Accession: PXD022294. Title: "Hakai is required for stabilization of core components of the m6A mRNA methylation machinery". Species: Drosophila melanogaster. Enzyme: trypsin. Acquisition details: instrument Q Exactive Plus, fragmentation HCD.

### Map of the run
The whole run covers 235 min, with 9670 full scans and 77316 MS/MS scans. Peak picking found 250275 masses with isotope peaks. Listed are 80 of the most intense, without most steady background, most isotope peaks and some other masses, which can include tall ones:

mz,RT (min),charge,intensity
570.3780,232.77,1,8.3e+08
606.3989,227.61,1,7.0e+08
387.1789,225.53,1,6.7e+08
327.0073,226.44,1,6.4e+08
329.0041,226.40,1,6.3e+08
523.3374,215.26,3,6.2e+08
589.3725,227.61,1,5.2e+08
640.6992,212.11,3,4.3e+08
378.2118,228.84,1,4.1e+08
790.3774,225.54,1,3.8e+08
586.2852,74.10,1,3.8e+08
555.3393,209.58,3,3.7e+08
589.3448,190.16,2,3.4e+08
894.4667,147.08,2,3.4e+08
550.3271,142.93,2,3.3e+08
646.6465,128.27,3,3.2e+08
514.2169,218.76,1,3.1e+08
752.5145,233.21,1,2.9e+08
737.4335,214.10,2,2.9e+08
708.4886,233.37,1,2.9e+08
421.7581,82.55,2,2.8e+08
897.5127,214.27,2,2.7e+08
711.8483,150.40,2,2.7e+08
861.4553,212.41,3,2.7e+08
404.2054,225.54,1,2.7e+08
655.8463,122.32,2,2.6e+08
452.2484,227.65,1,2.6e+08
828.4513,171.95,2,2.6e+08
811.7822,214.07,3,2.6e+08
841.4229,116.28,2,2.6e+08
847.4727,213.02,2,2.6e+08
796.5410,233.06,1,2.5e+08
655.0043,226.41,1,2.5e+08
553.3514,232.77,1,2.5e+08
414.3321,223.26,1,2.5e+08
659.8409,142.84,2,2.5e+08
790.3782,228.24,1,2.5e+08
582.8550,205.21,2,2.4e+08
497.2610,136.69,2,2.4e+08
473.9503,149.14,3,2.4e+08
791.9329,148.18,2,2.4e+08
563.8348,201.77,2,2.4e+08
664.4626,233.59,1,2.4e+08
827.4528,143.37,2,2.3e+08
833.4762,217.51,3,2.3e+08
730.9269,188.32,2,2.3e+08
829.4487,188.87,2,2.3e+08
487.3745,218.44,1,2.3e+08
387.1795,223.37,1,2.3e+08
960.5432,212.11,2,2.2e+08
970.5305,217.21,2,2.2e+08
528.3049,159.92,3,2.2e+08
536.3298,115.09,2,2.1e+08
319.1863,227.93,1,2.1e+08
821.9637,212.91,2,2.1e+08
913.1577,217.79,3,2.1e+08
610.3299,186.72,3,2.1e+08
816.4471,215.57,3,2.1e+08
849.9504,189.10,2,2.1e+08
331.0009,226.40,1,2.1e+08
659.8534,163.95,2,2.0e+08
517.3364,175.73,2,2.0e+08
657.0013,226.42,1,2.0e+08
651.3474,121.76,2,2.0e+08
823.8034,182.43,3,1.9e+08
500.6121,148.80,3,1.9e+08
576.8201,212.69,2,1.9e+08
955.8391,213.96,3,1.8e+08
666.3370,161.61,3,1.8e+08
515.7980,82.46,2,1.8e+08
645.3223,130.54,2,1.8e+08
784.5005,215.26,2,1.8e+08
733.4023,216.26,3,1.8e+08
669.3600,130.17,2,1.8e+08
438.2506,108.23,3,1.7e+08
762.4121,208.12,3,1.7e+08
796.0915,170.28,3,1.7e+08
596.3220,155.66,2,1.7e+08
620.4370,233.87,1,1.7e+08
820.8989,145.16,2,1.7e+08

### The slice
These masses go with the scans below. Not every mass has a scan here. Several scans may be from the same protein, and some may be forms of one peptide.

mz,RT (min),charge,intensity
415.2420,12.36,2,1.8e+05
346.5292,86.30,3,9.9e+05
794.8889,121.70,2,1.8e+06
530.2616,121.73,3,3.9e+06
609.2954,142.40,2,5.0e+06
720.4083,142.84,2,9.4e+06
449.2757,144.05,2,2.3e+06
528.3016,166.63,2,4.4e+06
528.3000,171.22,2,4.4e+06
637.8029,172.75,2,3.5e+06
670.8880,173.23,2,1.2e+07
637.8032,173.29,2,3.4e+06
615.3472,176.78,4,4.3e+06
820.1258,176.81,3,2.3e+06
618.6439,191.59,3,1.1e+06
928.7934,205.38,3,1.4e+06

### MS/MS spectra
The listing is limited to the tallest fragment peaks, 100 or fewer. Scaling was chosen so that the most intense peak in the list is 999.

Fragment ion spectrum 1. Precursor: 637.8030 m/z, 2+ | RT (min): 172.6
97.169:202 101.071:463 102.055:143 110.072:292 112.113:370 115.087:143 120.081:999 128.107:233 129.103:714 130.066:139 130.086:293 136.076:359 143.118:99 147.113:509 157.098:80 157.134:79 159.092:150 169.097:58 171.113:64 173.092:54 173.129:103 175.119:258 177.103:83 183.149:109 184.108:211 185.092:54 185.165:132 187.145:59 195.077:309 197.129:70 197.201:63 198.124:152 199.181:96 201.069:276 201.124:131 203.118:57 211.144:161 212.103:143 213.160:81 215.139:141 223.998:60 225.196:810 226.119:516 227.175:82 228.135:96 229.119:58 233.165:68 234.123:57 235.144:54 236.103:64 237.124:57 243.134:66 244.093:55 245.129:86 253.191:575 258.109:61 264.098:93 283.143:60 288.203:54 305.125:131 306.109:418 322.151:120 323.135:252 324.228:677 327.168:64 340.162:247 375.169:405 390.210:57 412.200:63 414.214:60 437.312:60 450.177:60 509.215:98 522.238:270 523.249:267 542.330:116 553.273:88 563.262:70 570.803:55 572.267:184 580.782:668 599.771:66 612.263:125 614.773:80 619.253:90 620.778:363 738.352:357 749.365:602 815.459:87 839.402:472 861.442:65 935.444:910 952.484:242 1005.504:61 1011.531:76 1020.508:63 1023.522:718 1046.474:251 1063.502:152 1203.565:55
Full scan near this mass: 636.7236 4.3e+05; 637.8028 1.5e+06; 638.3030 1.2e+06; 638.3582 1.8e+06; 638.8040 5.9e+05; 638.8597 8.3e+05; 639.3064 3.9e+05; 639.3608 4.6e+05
Call: NPQWLNFC(+125.05)K
Estimated probability: 99%
Source protein: Nucleolar pre-ribosomal-associated protein 1 (Dmel\CG12499, Q9VD07)
Matched peaks: 147.113 is y1 | 375.169 is y2 | 522.238 is y3 | 749.365 is y5 | 935.444 is y6 | 1063.502 is y7 | 580.782 is y8++ | 212.103 is b2 | 340.162 is b3 | 129.103 is y1-H2O | 130.086 is y1-NH3 | 619.253 is y4-NH3 | 1046.474 is y7-NH3 | 572.267 is y8-NH3++ | 195.077 is b2-NH3 | 322.151 is b3-H2O | 323.135 is b3-NH3 | 509.215 is b4-NH3 | 184.108 is a2 | 412.200 is int(PQW) | 414.214 is int(WLN) | 101.071 is immonium Q | 120.081 is immonium F | 159.092 is immonium W

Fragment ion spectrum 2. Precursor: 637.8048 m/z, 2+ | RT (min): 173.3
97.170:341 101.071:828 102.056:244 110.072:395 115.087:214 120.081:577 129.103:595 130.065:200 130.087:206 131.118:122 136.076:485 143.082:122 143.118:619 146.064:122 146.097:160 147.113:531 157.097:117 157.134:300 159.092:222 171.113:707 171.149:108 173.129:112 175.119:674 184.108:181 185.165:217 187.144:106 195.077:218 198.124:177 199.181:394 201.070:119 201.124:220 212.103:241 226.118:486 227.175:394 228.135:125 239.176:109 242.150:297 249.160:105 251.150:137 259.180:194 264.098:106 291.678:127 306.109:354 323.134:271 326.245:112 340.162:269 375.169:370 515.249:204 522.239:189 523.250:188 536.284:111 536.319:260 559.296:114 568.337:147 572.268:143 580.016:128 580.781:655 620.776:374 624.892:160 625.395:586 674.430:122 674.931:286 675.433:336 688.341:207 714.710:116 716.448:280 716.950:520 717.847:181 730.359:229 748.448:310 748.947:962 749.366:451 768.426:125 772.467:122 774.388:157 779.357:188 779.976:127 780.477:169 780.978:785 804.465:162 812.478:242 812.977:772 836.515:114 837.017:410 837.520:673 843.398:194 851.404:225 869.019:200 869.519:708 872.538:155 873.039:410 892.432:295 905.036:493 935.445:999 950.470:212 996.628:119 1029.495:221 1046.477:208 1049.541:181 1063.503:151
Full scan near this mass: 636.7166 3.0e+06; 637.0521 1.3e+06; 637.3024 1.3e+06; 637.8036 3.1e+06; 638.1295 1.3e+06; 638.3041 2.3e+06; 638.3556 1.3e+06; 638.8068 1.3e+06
Same precursor as scan 1. The peaks in common include scan 1's b3, y1, y2, y3, y5, y6, y7 and y8++.
Call: NPQWLNFC(+125.05)K
Estimated probability: 99%
Source protein: Nucleolar pre-ribosomal-associated protein 1 (Dmel\CG12499, Q9VD07)
Matched peaks: 147.113 is y1 | 375.169 is y2 | 522.239 is y3 | 749.366 is y5 | 935.445 is y6 | 1063.503 is y7 | 580.781 is y8++ | 212.103 is b2 | 340.162 is b3 | 129.103 is y1-H2O | 130.087 is y1-NH3 | 1046.477 is y7-NH3 | 572.268 is y8-NH3++ | 195.077 is b2-NH3 | 323.134 is b3-NH3 | 184.108 is a2 | 101.071 is immonium Q | 120.081 is immonium F | 159.092 is immonium W

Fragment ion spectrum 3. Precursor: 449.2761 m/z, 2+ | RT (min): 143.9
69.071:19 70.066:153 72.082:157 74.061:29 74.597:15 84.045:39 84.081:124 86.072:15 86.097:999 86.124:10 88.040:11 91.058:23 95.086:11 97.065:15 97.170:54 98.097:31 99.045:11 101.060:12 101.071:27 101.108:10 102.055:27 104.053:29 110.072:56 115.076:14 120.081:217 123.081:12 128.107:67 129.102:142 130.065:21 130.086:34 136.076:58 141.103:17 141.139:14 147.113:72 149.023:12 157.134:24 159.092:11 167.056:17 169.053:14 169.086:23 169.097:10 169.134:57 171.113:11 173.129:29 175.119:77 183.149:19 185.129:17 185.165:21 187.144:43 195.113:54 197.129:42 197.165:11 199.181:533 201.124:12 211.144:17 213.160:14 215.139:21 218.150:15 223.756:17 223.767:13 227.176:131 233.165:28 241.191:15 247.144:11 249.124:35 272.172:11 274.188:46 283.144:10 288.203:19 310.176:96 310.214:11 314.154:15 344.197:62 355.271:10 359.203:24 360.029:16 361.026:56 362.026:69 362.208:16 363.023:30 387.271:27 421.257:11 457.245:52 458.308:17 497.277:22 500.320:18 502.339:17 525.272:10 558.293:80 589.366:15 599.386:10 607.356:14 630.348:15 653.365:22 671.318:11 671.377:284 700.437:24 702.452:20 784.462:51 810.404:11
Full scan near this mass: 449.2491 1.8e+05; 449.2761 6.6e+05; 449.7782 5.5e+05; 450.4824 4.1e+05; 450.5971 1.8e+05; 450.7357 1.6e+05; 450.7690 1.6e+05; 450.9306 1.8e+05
Call: LILTFYK
Estimated probability: 99%
Source protein: Nucleolar pre-ribosomal-associated protein 1 (Dmel\CG12499, Q9VD07)
Matched peaks: 147.113 is y1 | 310.176 is y2 | 457.245 is y3 | 558.293 is y4 | 671.377 is y5 | 784.462 is y6 | 227.176 is b2 | 129.102 is y1-H2O | 130.086 is y1-NH3 | 653.365 is y5-H2O | 199.181 is a2 | 187.144 is int(LT-CO) | 197.129 is int(LT-H2O) | 215.139 is int(LT) | 249.124 is int(TF) | 344.197 is int(LTF-H2O) | 362.208 is int(LTF) | 525.272 is int(LTFY) | 74.061 is immonium T | 84.081 is immonium K-NH3 | 86.097 is immonium L/I | 101.108 is immonium K | 120.081 is immonium F | 136.076 is immonium Y

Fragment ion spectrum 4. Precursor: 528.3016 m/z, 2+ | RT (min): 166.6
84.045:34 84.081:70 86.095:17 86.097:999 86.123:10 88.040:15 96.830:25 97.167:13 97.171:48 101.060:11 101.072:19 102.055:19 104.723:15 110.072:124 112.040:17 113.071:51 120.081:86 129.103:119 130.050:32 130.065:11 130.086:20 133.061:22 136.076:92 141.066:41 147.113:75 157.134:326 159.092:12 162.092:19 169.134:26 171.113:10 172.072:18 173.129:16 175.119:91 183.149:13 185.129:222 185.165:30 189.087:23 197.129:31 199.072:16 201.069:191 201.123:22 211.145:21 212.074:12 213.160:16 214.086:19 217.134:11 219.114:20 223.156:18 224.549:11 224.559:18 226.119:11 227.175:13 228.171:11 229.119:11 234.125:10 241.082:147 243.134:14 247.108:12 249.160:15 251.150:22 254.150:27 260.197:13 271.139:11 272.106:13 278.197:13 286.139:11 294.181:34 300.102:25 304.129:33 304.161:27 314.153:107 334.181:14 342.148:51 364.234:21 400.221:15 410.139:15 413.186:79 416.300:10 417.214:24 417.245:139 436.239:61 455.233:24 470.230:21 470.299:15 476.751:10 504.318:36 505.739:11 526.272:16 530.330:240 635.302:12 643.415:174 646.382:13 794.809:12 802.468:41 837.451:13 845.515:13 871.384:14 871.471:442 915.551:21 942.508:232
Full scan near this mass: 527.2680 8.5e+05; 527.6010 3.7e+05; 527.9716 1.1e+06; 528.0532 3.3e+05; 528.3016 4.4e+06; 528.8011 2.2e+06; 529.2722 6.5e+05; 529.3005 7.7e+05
Call: LAC(+125.05)LLLER
Estimated probability: 99%
Source protein: Nucleolar pre-ribosomal-associated protein 1 (Dmel\CG12499, Q9VD07)
Matched peaks: 175.119 is y1 | 304.161 is y2 | 417.245 is y3 | 530.330 is y4 | 643.415 is y5 | 871.471 is y6 | 436.239 is y6++ | 942.508 is y7 | 185.129 is b2 | 413.186 is b3 | 526.272 is b4 | 400.221 is y3-NH3 | 157.134 is a2 | 227.175 is int(LL) | 243.134 is int(LE) | 272.106 is int(AC(+125.05)-CO) | 300.102 is int(AC(+125.05)) | 314.153 is int(C(+125.05)L-CO) | 342.148 is int(C(+125.05)L) | 455.233 is int(C(+125.05)LL) | 84.045 is immonium E-H2O | 86.097 is immonium L/I | 102.055 is immonium E

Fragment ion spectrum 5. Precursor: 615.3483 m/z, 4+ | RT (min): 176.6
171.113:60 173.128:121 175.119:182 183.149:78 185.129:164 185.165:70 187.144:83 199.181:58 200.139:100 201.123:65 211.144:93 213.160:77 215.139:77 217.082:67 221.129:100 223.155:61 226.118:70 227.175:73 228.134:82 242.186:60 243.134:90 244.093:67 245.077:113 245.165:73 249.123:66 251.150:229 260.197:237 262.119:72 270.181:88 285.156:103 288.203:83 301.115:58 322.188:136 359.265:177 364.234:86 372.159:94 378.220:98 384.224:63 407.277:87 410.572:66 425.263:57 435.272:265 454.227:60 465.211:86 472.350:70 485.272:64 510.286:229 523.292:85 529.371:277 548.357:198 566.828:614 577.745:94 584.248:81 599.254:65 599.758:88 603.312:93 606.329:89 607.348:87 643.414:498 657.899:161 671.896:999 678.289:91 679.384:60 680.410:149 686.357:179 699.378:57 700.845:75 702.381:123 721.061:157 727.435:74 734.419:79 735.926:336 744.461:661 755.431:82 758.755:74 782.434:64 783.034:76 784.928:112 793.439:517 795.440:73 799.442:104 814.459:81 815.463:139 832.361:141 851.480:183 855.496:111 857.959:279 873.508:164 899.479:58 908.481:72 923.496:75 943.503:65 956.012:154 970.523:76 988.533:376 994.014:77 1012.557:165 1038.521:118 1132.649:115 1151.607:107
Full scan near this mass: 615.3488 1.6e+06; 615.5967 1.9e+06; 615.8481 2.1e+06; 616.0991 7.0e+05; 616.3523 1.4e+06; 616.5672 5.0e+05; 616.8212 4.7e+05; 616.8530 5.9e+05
Call: LALHLGEERLPLQDETNGLVLK
Estimated probability: 99%
Source protein: Nucleolar pre-ribosomal-associated protein 1 (Dmel\CG12499, Q9VD07)
Matched peaks: 260.197 is y2 | 359.265 is y3 | 472.350 is y4 | 529.371 is y5 | 643.414 is y6 | 744.461 is y7 | 873.508 is y8 | 988.533 is y9 | 956.012 is y17++ | 1012.557 is y18++ | 721.061 is y19+++ | 758.755 is y20+++ | 782.434 is y21+++ | 185.129 is b2 | 435.272 is b4 | 548.357 is b5 | 734.419 is b7 | 510.286 is b9++ | 1132.649 is b10 | 566.828 is b10++ | 378.220 is b10+++ | 410.572 is b11+++ | 671.896 is b12++ | 735.926 is b13++ | 793.439 is b14++ | 857.959 is b15++ | 908.481 is b16++ | 994.014 is b18++ | 242.186 is y2-H2O | 727.435 is y7-NH3 | 855.496 is y8-H2O | 970.523 is y9-H2O | 784.928 is b14-NH3++ | 899.479 is b16-H2O++ | 407.277 is a4 | 171.113 is int(LG) | 183.149 is int(LP-CO) | 185.165 is int(LV-CO) | 211.144 is int(LP) | 213.160 is int(LV) | 217.082 is int(DE-CO) | 223.155 is int(LH-CO) | 244.093 is int(QD) | 245.077 is int(DE) | 251.150 is int(LH) | 270.181 is int(GLV) | 285.156 is int(NGL) | 322.188 is int(ALH) | 364.234 is int(LHL) | 384.224 is int(NGLV) | 454.227 is int(PLQD)

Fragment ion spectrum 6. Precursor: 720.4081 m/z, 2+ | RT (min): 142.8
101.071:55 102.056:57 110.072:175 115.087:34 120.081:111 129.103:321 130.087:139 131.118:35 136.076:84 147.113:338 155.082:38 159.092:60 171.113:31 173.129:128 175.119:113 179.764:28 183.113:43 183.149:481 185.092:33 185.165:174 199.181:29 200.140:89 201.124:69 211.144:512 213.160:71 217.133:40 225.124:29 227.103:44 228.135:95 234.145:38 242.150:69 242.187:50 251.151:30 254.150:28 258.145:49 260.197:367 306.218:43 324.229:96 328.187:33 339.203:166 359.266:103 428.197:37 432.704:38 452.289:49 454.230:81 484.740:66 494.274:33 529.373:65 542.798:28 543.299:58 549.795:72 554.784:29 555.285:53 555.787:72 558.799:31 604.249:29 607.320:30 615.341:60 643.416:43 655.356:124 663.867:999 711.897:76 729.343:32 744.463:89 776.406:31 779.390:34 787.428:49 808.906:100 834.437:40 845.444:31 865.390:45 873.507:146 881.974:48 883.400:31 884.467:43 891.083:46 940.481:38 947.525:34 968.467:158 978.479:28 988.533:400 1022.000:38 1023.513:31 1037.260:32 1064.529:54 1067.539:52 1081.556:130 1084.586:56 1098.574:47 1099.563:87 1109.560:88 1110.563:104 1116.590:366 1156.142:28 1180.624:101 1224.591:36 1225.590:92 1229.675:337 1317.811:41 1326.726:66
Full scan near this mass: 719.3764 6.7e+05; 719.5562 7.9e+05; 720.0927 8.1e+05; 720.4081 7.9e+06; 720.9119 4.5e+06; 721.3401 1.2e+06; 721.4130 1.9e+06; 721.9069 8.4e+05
Relative to scan 5, this peptide measures about 1018.56 Da lighter. Recurring here: scan 5's y2, y3, y5, y6, y7, y8 and y9.
Call: LPLQDETNGLVLK
Estimated probability: 99%
Source protein: Nucleolar pre-ribosomal-associated protein 1 (Dmel\CG12499, Q9VD07)
Matched peaks: 147.113 is y1 | 260.197 is y2 | 359.266 is y3 | 529.373 is y5 | 643.416 is y6 | 744.463 is y7 | 873.507 is y8 | 988.533 is y9 | 1116.590 is y10 | 558.799 is y10++ | 1229.675 is y11 | 615.341 is y11++ | 1326.726 is y12 | 663.867 is y12++ | 211.144 is b2 | 324.229 is b3 | 452.289 is b4 | 968.467 is b9 | 1081.556 is b10 | 1180.624 is b11 | 129.103 is y1-H2O | 130.087 is y1-NH3 | 242.187 is y2-H2O | 1098.574 is y10-H2O | 1099.563 is y10-NH3 | 549.795 is y10-H2O++ | 655.356 is y12-NH3++ | 306.218 is b3-H2O | 779.390 is b7-H2O | 1064.529 is b10-NH3 | 183.149 is a2 | 940.481 is a9 | 711.897 is prec-NH3++ | 171.113 is int(GL) | 185.165 is int(LV-CO) | 213.160 is int(LV) | 242.150 is int(LQ) | 339.203 is int(PLQ) | 454.230 is int(PLQD) | 101.071 is immonium Q | 102.056 is immonium E

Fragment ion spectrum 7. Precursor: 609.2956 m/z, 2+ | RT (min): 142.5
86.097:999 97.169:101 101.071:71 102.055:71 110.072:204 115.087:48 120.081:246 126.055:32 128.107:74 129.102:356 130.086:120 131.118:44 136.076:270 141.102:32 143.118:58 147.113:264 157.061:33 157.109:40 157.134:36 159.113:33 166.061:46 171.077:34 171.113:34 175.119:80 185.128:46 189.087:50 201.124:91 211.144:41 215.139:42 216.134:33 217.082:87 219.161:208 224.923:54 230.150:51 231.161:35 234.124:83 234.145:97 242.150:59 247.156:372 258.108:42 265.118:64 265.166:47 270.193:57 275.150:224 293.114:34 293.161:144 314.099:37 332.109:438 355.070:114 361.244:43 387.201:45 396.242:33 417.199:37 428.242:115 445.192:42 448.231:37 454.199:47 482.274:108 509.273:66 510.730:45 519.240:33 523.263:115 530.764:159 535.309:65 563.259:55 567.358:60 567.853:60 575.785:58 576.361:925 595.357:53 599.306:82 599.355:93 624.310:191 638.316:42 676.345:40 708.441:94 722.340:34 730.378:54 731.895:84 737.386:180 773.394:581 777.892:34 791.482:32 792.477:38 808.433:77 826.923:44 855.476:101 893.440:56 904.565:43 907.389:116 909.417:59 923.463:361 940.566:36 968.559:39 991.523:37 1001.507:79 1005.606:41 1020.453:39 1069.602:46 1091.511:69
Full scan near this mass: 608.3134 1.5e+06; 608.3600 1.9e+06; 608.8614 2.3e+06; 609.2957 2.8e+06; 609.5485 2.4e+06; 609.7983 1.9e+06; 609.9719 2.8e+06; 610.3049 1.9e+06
Call: TDDLPLDWSR
Estimated probability: 99%
Source protein: Nucleolar pre-ribosomal-associated protein 1 (Dmel\CG12499, Q9VD07)
Matched peaks: 175.119 is y1 | 448.231 is y3 | 563.259 is y4 | 676.345 is y5 | 773.394 is y6 | 387.201 is y6++ | 1001.507 is y8 | 217.082 is b2 | 332.109 is b3 | 445.192 is b4 | 157.109 is y1-H2O | 314.099 is b3-H2O | 189.087 is a2 | 417.199 is a4 | 86.097 is immonium L/I

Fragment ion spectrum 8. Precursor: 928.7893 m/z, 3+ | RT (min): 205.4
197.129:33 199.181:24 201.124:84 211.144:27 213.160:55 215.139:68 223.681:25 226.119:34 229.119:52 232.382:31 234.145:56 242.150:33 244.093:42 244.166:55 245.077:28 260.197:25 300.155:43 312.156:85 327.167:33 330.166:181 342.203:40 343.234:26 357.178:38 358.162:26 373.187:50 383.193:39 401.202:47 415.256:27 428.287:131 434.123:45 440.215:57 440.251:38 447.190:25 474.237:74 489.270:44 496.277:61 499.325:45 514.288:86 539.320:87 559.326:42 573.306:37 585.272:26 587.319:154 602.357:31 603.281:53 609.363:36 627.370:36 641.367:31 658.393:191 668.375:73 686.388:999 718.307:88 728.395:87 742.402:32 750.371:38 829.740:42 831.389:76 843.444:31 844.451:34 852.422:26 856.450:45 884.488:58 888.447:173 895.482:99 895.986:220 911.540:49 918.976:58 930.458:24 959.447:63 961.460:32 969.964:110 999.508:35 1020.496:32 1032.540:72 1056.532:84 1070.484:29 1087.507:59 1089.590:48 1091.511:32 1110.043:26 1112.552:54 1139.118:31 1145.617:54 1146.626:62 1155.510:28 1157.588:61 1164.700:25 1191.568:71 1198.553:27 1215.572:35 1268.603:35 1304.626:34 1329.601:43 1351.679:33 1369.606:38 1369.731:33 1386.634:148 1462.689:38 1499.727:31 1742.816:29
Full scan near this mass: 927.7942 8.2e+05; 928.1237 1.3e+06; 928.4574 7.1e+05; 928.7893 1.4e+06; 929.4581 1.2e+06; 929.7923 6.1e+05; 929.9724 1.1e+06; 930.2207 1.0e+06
Call: TLDIALDTPVDQLGNQQQLDEC(+125.05)VK at M+3
Estimated probability: 85%
Source protein: Nucleolar pre-ribosomal-associated protein 1 (Dmel\CG12499, Q9VD07)
Matched peaks: 474.237 is y3 | 603.281 is y4 | 718.307 is y5 | 831.389 is y6 | 959.447 is y7 | 1087.507 is y8 | 1215.572 is y9 | 1329.601 is y10 | 1386.634 is y11 | 1499.727 is y12 | 750.371 is y12++ | 1742.816 is y14 | 969.964 is y16++ | 1020.496 is y17++ | 215.139 is b2 | 330.166 is b3 | 514.288 is b5 | 627.370 is b6 | 742.402 is b7 | 843.444 is b8 | 585.272 is y4-H2O | 1070.484 is y8-NH3 | 1198.553 is y9-NH3 | 1369.606 is y11-NH3 | 961.460 is y16-NH3++ | 197.129 is b2-H2O | 312.156 is b3-H2O | 496.277 is b5-H2O | 609.363 is b6-H2O | 300.155 is int(DIA) | 342.203 is int(LDI) | 357.178 is int(DQL) | 358.162 is int(LDE) | 401.202 is int(ALDT) | 440.215 is int(PVDQ) | 844.451 is b8 iso1

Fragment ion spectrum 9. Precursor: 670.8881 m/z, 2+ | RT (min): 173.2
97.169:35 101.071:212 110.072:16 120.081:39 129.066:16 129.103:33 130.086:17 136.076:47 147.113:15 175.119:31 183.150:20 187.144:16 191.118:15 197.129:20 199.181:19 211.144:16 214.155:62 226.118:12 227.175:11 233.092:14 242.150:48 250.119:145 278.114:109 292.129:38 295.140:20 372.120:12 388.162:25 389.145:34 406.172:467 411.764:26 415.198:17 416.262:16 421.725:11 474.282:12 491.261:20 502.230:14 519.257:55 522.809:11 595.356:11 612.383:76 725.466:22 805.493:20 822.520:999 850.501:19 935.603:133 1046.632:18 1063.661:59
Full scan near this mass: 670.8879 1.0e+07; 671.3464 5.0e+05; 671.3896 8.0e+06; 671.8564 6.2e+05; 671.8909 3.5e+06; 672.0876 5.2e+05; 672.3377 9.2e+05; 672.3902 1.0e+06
Call: NYQIPLPVLQR
Estimated probability: 99%
Source protein: Nucleolar pre-ribosomal-associated protein 1 (Dmel\CG12499, Q9VD07)
Matched peaks: 175.119 is y1 | 416.262 is y3 | 612.383 is y5 | 725.466 is y6 | 822.520 is y7 | 411.764 is y7++ | 935.603 is y8 | 1063.661 is y9 | 278.114 is b2 | 406.172 is b3 | 519.257 is b4 | 595.356 is y5-NH3 | 805.493 is y7-NH3 | 1046.632 is y9-NH3 | 388.162 is b3-H2O | 389.145 is b3-NH3 | 502.230 is b4-NH3 | 250.119 is a2 | 491.261 is a4 | 183.150 is int(IP-CO) | 197.129 is int(PV) | 211.144 is int(IP) | 214.155 is int(QI-CO) | 242.150 is int(QI) | 292.129 is int(YQ) | 101.071 is immonium Q | 136.076 is immonium Y

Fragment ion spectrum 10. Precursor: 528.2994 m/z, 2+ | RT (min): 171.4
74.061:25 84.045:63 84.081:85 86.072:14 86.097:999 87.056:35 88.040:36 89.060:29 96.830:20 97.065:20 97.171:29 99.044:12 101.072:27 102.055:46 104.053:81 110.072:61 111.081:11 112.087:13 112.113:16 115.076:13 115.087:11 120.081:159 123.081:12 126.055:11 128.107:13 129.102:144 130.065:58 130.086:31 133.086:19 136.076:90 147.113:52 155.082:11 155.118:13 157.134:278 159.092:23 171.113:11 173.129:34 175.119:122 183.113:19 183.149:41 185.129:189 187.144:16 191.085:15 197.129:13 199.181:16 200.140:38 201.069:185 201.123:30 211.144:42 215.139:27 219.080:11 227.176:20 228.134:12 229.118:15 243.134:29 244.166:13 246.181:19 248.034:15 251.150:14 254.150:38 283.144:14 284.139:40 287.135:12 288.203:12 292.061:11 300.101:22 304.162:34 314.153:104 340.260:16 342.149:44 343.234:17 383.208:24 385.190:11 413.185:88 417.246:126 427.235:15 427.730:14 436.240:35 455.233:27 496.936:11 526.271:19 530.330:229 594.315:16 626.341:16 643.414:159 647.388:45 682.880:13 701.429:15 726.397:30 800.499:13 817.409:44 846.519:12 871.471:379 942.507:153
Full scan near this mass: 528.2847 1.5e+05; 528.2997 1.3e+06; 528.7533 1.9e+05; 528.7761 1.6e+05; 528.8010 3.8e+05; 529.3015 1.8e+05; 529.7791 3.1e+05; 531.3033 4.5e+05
The same precursor as scan 4, but 5 min later. Recurring here: scan 4's y1, y2, y3, y4, y5, y6, y6++ and y7.
Call: LAC(+125.05)LLLER
Estimated probability: 99%
Source protein: Nucleolar pre-ribosomal-associated protein 1 (Dmel\CG12499, Q9VD07)
Matched peaks: 175.119 is y1 | 304.162 is y2 | 417.246 is y3 | 530.330 is y4 | 643.414 is y5 | 871.471 is y6 | 436.240 is y6++ | 942.507 is y7 | 185.129 is b2 | 413.185 is b3 | 526.271 is b4 | 287.135 is y2-NH3 | 427.235 is y6-H2O++ | 427.730 is y6-NH3++ | 157.134 is a2 | 385.190 is a3 | 199.181 is int(LL-CO) | 215.139 is int(LE-CO) | 227.176 is int(LL) | 243.134 is int(LE) | 300.101 is int(AC(+125.05)) | 314.153 is int(C(+125.05)L-CO) | 340.260 is int(LLL) | 342.149 is int(C(+125.05)L) | 455.233 is int(C(+125.05)LL) | 84.045 is immonium E-H2O | 86.097 is immonium L/I | 102.055 is immonium E | 112.087 is immonium R-NH3

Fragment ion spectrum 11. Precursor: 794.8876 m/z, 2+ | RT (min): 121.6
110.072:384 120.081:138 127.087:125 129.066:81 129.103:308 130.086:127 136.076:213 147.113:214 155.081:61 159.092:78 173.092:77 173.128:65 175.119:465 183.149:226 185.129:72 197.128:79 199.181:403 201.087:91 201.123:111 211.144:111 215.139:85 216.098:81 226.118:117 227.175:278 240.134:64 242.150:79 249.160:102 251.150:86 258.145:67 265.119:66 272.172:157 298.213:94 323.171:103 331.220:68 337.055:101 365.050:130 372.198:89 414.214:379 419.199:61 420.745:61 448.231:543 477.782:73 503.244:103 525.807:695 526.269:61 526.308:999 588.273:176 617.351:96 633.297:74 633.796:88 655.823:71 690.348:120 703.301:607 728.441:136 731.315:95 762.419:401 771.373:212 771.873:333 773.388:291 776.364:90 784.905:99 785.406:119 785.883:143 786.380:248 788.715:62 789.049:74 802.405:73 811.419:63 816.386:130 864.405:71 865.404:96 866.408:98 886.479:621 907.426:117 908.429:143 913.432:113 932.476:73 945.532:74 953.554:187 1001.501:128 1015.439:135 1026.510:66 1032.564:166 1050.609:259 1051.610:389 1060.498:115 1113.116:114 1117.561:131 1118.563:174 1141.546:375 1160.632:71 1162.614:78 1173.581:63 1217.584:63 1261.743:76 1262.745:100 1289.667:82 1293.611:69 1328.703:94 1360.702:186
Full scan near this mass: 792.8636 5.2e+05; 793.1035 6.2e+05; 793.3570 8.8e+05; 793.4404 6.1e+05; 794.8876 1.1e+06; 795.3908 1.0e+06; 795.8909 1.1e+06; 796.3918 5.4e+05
Compared with scan 7, this peptide measures about 371.18 Da heavier. Recurring here: that scan's y1, y3, y6 and y8. Moved by the same mass: scan 7's b2 to 588.273 (b5 here), b3 to 703.301 (b6 here), b4 to 816.386 (b7 here).
Call: TNRTDDLPLDWSR
Estimated probability: 99%
Source protein: Nucleolar pre-ribosomal-associated protein 1 (Dmel\CG12499, Q9VD07)
Matched peaks: 175.119 is y1 | 448.231 is y3 | 773.388 is y6 | 886.479 is y7 | 1001.501 is y8 | 1217.584 is y10 | 216.098 is b2 | 372.198 is b3 | 588.273 is b5 | 703.301 is b6 | 816.386 is b7 | 913.432 is b8 | 1026.510 is b9 | 1141.546 is b10 | 785.883 is prec-H2O++ | 786.380 is prec-NH3++ | 159.092 is immonium W

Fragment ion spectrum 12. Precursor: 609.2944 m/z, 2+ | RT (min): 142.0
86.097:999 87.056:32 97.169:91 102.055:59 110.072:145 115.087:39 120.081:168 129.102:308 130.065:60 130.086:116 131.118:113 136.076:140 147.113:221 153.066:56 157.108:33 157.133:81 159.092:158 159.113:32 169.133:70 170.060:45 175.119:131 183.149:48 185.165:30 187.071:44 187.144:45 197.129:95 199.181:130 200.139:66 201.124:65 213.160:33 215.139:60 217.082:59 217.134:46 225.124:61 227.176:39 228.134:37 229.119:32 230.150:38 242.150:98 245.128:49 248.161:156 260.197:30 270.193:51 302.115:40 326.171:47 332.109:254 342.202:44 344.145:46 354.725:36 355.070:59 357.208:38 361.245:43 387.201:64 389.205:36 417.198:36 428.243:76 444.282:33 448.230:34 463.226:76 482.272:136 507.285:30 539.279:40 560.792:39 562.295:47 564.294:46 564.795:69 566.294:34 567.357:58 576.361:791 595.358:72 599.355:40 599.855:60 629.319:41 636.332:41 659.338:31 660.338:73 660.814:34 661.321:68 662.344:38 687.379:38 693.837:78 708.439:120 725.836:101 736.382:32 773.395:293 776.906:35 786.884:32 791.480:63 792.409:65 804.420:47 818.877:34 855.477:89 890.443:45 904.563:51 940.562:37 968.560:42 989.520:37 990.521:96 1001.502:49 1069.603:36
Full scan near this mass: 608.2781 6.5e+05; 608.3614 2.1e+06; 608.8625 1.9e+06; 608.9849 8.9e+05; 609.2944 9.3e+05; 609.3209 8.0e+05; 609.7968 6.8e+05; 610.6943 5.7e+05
The same precursor as scan 7 and at about the same time. Shared peaks include that scan's b2, b3, y1, y3, y6, y6++ and y8.
Call: TDDLPLDWSR
Estimated probability: 95%
Source protein: Nucleolar pre-ribosomal-associated protein 1 (Dmel\CG12499, Q9VD07)
Matched peaks: 175.119 is y1 | 448.230 is y3 | 773.395 is y6 | 387.201 is y6++ | 1001.502 is y8 | 217.082 is b2 | 332.109 is b3 | 157.108 is y1-H2O | 326.171 is int(DLP) | 344.145 is int(DDL) | 86.097 is immonium L/I | 159.092 is immonium W
Likely interfering peptide: LQLDDIHSVEIVGGSSR [z=3] - 242.150 is b2 | 463.226 is y5 | 562.295 is y6 | 804.420 is y8 | 990.521 is y10

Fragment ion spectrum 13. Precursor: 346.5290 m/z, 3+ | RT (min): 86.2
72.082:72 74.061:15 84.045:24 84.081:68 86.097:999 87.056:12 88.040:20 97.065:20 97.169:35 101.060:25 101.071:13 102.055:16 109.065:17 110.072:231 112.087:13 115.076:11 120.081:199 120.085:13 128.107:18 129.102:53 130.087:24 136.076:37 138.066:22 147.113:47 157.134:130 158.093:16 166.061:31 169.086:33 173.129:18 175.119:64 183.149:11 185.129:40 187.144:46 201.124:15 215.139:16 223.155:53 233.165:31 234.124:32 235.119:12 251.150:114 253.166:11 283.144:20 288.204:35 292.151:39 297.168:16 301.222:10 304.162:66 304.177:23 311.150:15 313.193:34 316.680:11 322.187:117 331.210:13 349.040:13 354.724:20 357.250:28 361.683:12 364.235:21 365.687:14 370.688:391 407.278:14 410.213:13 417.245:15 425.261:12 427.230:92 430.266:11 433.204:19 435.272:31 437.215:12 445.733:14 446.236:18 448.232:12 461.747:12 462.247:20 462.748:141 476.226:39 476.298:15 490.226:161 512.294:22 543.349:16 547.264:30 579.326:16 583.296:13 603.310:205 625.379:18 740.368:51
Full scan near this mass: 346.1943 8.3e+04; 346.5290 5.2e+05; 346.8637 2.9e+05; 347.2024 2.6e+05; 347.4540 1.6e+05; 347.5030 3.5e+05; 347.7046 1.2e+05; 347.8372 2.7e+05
Call: LALHLGEER
Estimated probability: 99%
Source protein: Nucleolar pre-ribosomal-associated protein 1 (Dmel\CG12499, Q9VD07)
Matched peaks: 175.119 is y1 | 304.162 is y2 | 433.204 is y3 | 490.226 is y4 | 603.310 is y5 | 740.368 is y6 | 370.688 is y6++ | 427.230 is y7++ | 462.748 is y8++ | 185.129 is b2 | 435.272 is b4 | 158.093 is y1-NH3 | 361.683 is y6-H2O++ | 157.134 is a2 | 407.278 is a4 | 223.155 is int(LH-CO) | 251.150 is int(LH) | 322.187 is int(ALH) | 364.235 is int(LHL) | 437.215 is int(HLGE) | 84.045 is immonium E-H2O | 86.097 is immonium L/I | 102.055 is immonium E | 110.072 is immonium H | 112.087 is immonium R-NH3

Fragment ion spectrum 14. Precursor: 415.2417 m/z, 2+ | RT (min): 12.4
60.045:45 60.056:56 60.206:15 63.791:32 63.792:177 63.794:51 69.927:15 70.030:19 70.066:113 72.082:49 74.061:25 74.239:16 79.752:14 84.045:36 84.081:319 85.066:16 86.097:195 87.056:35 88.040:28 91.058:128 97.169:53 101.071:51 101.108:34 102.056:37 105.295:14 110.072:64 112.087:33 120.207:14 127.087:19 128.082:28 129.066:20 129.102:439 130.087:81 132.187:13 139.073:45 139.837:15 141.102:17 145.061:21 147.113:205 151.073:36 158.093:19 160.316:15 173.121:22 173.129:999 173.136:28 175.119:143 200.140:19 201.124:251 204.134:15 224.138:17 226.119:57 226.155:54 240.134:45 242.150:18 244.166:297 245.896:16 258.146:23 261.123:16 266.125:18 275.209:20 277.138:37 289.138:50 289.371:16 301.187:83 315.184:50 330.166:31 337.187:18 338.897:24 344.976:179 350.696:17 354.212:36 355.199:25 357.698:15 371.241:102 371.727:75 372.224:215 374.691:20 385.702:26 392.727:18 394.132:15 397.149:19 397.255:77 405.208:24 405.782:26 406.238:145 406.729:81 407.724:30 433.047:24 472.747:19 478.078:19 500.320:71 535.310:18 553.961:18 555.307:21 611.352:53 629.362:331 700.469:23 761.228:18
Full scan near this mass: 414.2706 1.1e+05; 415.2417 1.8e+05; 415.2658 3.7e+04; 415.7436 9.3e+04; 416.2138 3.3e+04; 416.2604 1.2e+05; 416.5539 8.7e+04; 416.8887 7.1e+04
Call: SIEKPQK
Estimated probability: 99%
Source protein: Nucleolar pre-ribosomal-associated protein 1 (Dmel\CG12499, Q9VD07)
Matched peaks: 147.113 is y1 | 372.224 is y3 | 500.320 is y4 | 629.362 is y5 | 315.184 is y5++ | 371.727 is y6++ | 201.124 is b2 | 330.166 is b3 | 129.102 is y1-H2O | 130.087 is y1-NH3 | 258.146 is y2-NH3 | 354.212 is y3-H2O | 355.199 is y3-NH3 | 242.150 is y4-NH3++ | 611.352 is y5-H2O | 60.045 is a1 | 173.129 is a2 | 406.238 is prec-H2O++ | 406.729 is prec-NH3++ | 226.119 is int(PQ) | 226.155 is int(KP) | 70.066 is immonium P | 84.045 is immonium E-H2O | 84.081 is immonium K-NH3 | 86.097 is immonium L/I | 101.071 is immonium Q | 101.108 is immonium K | 102.056 is immonium E

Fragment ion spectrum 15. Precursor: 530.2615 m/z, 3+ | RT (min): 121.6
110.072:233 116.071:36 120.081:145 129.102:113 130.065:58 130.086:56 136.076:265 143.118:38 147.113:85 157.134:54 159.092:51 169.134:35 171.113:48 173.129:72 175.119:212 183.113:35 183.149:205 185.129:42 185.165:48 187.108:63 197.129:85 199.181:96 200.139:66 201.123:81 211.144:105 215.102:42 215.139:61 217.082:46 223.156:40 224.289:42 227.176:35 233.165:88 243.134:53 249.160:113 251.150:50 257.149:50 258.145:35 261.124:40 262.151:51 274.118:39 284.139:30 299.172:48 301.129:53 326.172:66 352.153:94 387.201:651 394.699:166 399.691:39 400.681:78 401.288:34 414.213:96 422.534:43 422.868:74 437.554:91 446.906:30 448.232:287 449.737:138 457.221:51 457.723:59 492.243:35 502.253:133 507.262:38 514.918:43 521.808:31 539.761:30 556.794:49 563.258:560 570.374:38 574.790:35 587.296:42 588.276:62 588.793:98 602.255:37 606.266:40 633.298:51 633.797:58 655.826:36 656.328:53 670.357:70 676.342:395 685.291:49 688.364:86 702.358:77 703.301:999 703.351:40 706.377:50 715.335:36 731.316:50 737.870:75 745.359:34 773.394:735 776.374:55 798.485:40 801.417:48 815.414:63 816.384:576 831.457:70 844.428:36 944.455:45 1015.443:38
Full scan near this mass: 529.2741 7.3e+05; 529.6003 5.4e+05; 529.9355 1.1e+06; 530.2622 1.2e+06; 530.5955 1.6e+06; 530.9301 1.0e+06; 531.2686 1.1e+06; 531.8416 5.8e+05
Same neutral mass as scan 11, at another charge and at about the same time. Shared peaks include scan 11's b5, b6, b7, y1, y3 and y6.
Call: TNRTDDLPLDWSR
Estimated probability: 99%
Source protein: Nucleolar pre-ribosomal-associated protein 1 (Dmel\CG12499, Q9VD07)
Matched peaks: 175.119 is y1 | 262.151 is y2 | 448.232 is y3 | 563.258 is y4 | 676.342 is y5 | 773.394 is y6 | 387.201 is y6++ | 588.276 is b5 | 703.301 is b6 | 352.153 is b6++ | 816.384 is b7 | 457.221 is b8++ | 685.291 is b6-H2O | 399.691 is b7-H2O++ | 183.149 is int(LP-CO) | 211.144 is int(LP) | 217.082 is int(TD) | 274.118 is int(WS) | 326.172 is int(DLP) | 159.092 is immonium W | 457.723 is b8++ iso1

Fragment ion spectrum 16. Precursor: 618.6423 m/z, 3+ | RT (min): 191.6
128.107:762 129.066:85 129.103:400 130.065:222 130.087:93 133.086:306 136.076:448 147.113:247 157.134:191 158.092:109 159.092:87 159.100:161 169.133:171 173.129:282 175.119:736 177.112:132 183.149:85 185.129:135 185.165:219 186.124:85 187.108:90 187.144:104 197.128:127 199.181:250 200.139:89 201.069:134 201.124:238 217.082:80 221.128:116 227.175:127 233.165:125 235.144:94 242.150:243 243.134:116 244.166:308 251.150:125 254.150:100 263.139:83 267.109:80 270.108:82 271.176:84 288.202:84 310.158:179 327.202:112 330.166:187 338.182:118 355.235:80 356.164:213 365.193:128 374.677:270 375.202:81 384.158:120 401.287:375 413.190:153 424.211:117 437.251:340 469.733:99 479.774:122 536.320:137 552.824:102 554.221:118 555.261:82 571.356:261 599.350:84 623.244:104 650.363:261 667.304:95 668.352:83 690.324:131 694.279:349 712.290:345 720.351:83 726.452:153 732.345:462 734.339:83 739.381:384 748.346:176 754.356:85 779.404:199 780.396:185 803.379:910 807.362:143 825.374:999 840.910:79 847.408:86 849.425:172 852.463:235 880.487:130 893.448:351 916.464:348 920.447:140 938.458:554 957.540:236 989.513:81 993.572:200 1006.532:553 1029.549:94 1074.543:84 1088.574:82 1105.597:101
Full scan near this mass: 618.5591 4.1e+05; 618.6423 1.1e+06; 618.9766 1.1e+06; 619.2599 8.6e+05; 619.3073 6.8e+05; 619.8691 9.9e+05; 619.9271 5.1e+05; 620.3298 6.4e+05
Call: EHSEASALLIALC(+125.05)M(+15.99)PK
Estimated probability: 99%
Source protein: Nucleolar pre-ribosomal-associated protein 1 (Dmel\CG12499, Q9VD07)
Matched peaks: 147.113 is y1 | 244.166 is y2 | 732.345 is y5 | 803.379 is y6 | 916.464 is y7 | 1029.549 is y8 | 267.109 is b2 | 554.221 is b5 | 712.290 is b7 | 825.374 is b8 | 413.190 is b8++ | 938.458 is b9 | 469.733 is b9++ | 129.103 is y1-H2O | 130.087 is y1-NH3 | 327.202 is y3-CH4SO | 555.261 is y4-CH4SO | 739.381 is y6-CH4SO | 852.463 is y7-CH4SO | 623.244 is b6-H2O | 694.279 is b7-H2O | 807.362 is b8-H2O | 920.447 is b9-H2O

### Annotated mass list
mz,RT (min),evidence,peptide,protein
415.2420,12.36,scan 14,SIEKPQK,Nucleolar pre-ribosomal-associated protein 1 (Q9VD07)
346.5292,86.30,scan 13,LALHLGEER,Nucleolar pre-ribosomal-associated protein 1 (Q9VD07)
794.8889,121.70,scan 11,TNRTDDLPLDWSR,Nucleolar pre-ribosomal-associated protein 1 (Q9VD07)
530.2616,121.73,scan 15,TNRTDDLPLDWSR,Nucleolar pre-ribosomal-associated protein 1 (Q9VD07)
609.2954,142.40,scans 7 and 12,TDDLPLDWSR,Nucleolar pre-ribosomal-associated protein 1 (Q9VD07)
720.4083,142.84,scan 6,LPLQDETNGLVLK,Nucleolar pre-ribosomal-associated protein 1 (Q9VD07)
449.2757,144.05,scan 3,LILTFYK,Nucleolar pre-ribosomal-associated protein 1 (Q9VD07)
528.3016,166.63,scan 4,LAC(+125.05)LLLER,Nucleolar pre-ribosomal-associated protein 1 (Q9VD07)
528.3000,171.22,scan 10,LAC(+125.05)LLLER,Nucleolar pre-ribosomal-associated protein 1 (Q9VD07)
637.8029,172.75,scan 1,NPQWLNFC(+125.05)K,Nucleolar pre-ribosomal-associated protein 1 (Q9VD07)
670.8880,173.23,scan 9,NYQIPLPVLQR,Nucleolar pre-ribosomal-associated protein 1 (Q9VD07)
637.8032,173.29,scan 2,NPQWLNFC(+125.05)K,Nucleolar pre-ribosomal-associated protein 1 (Q9VD07)
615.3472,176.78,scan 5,LALHLGEERLPLQDETNGLVLK,Nucleolar pre-ribosomal-associated protein 1 (Q9VD07)
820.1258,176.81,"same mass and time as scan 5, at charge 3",LALHLGEERLPLQDETNGLVLK,Nucleolar pre-ribosomal-associated protein 1 (Q9VD07)
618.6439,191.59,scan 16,EHSEASALLIALC(+125.05)M(+15.99)PK,Nucleolar pre-ribosomal-associated protein 1 (Q9VD07)
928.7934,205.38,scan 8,TLDIALDTPVDQLGNQQQLDEC(+125.05)VK at M+3,Nucleolar pre-ribosomal-associated protein 1 (Q9VD07)

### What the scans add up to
- Scans 1, 2, 3, 4, 5, 6, 7, 8, 9, 10, 11, 12, 13, 14, 15 and 16: 12 peptides of Nucleolar pre-ribosomal-associated protein 1 (Dmel\CG12499, Q9VD07). These scans cover residues 1062-1085, 1148-1154, 1207-1214, 1247-1257, 1269-1275, 1282-1297, 1380-1392, 1396-1404 and 1409-1430 of its 2059 residues.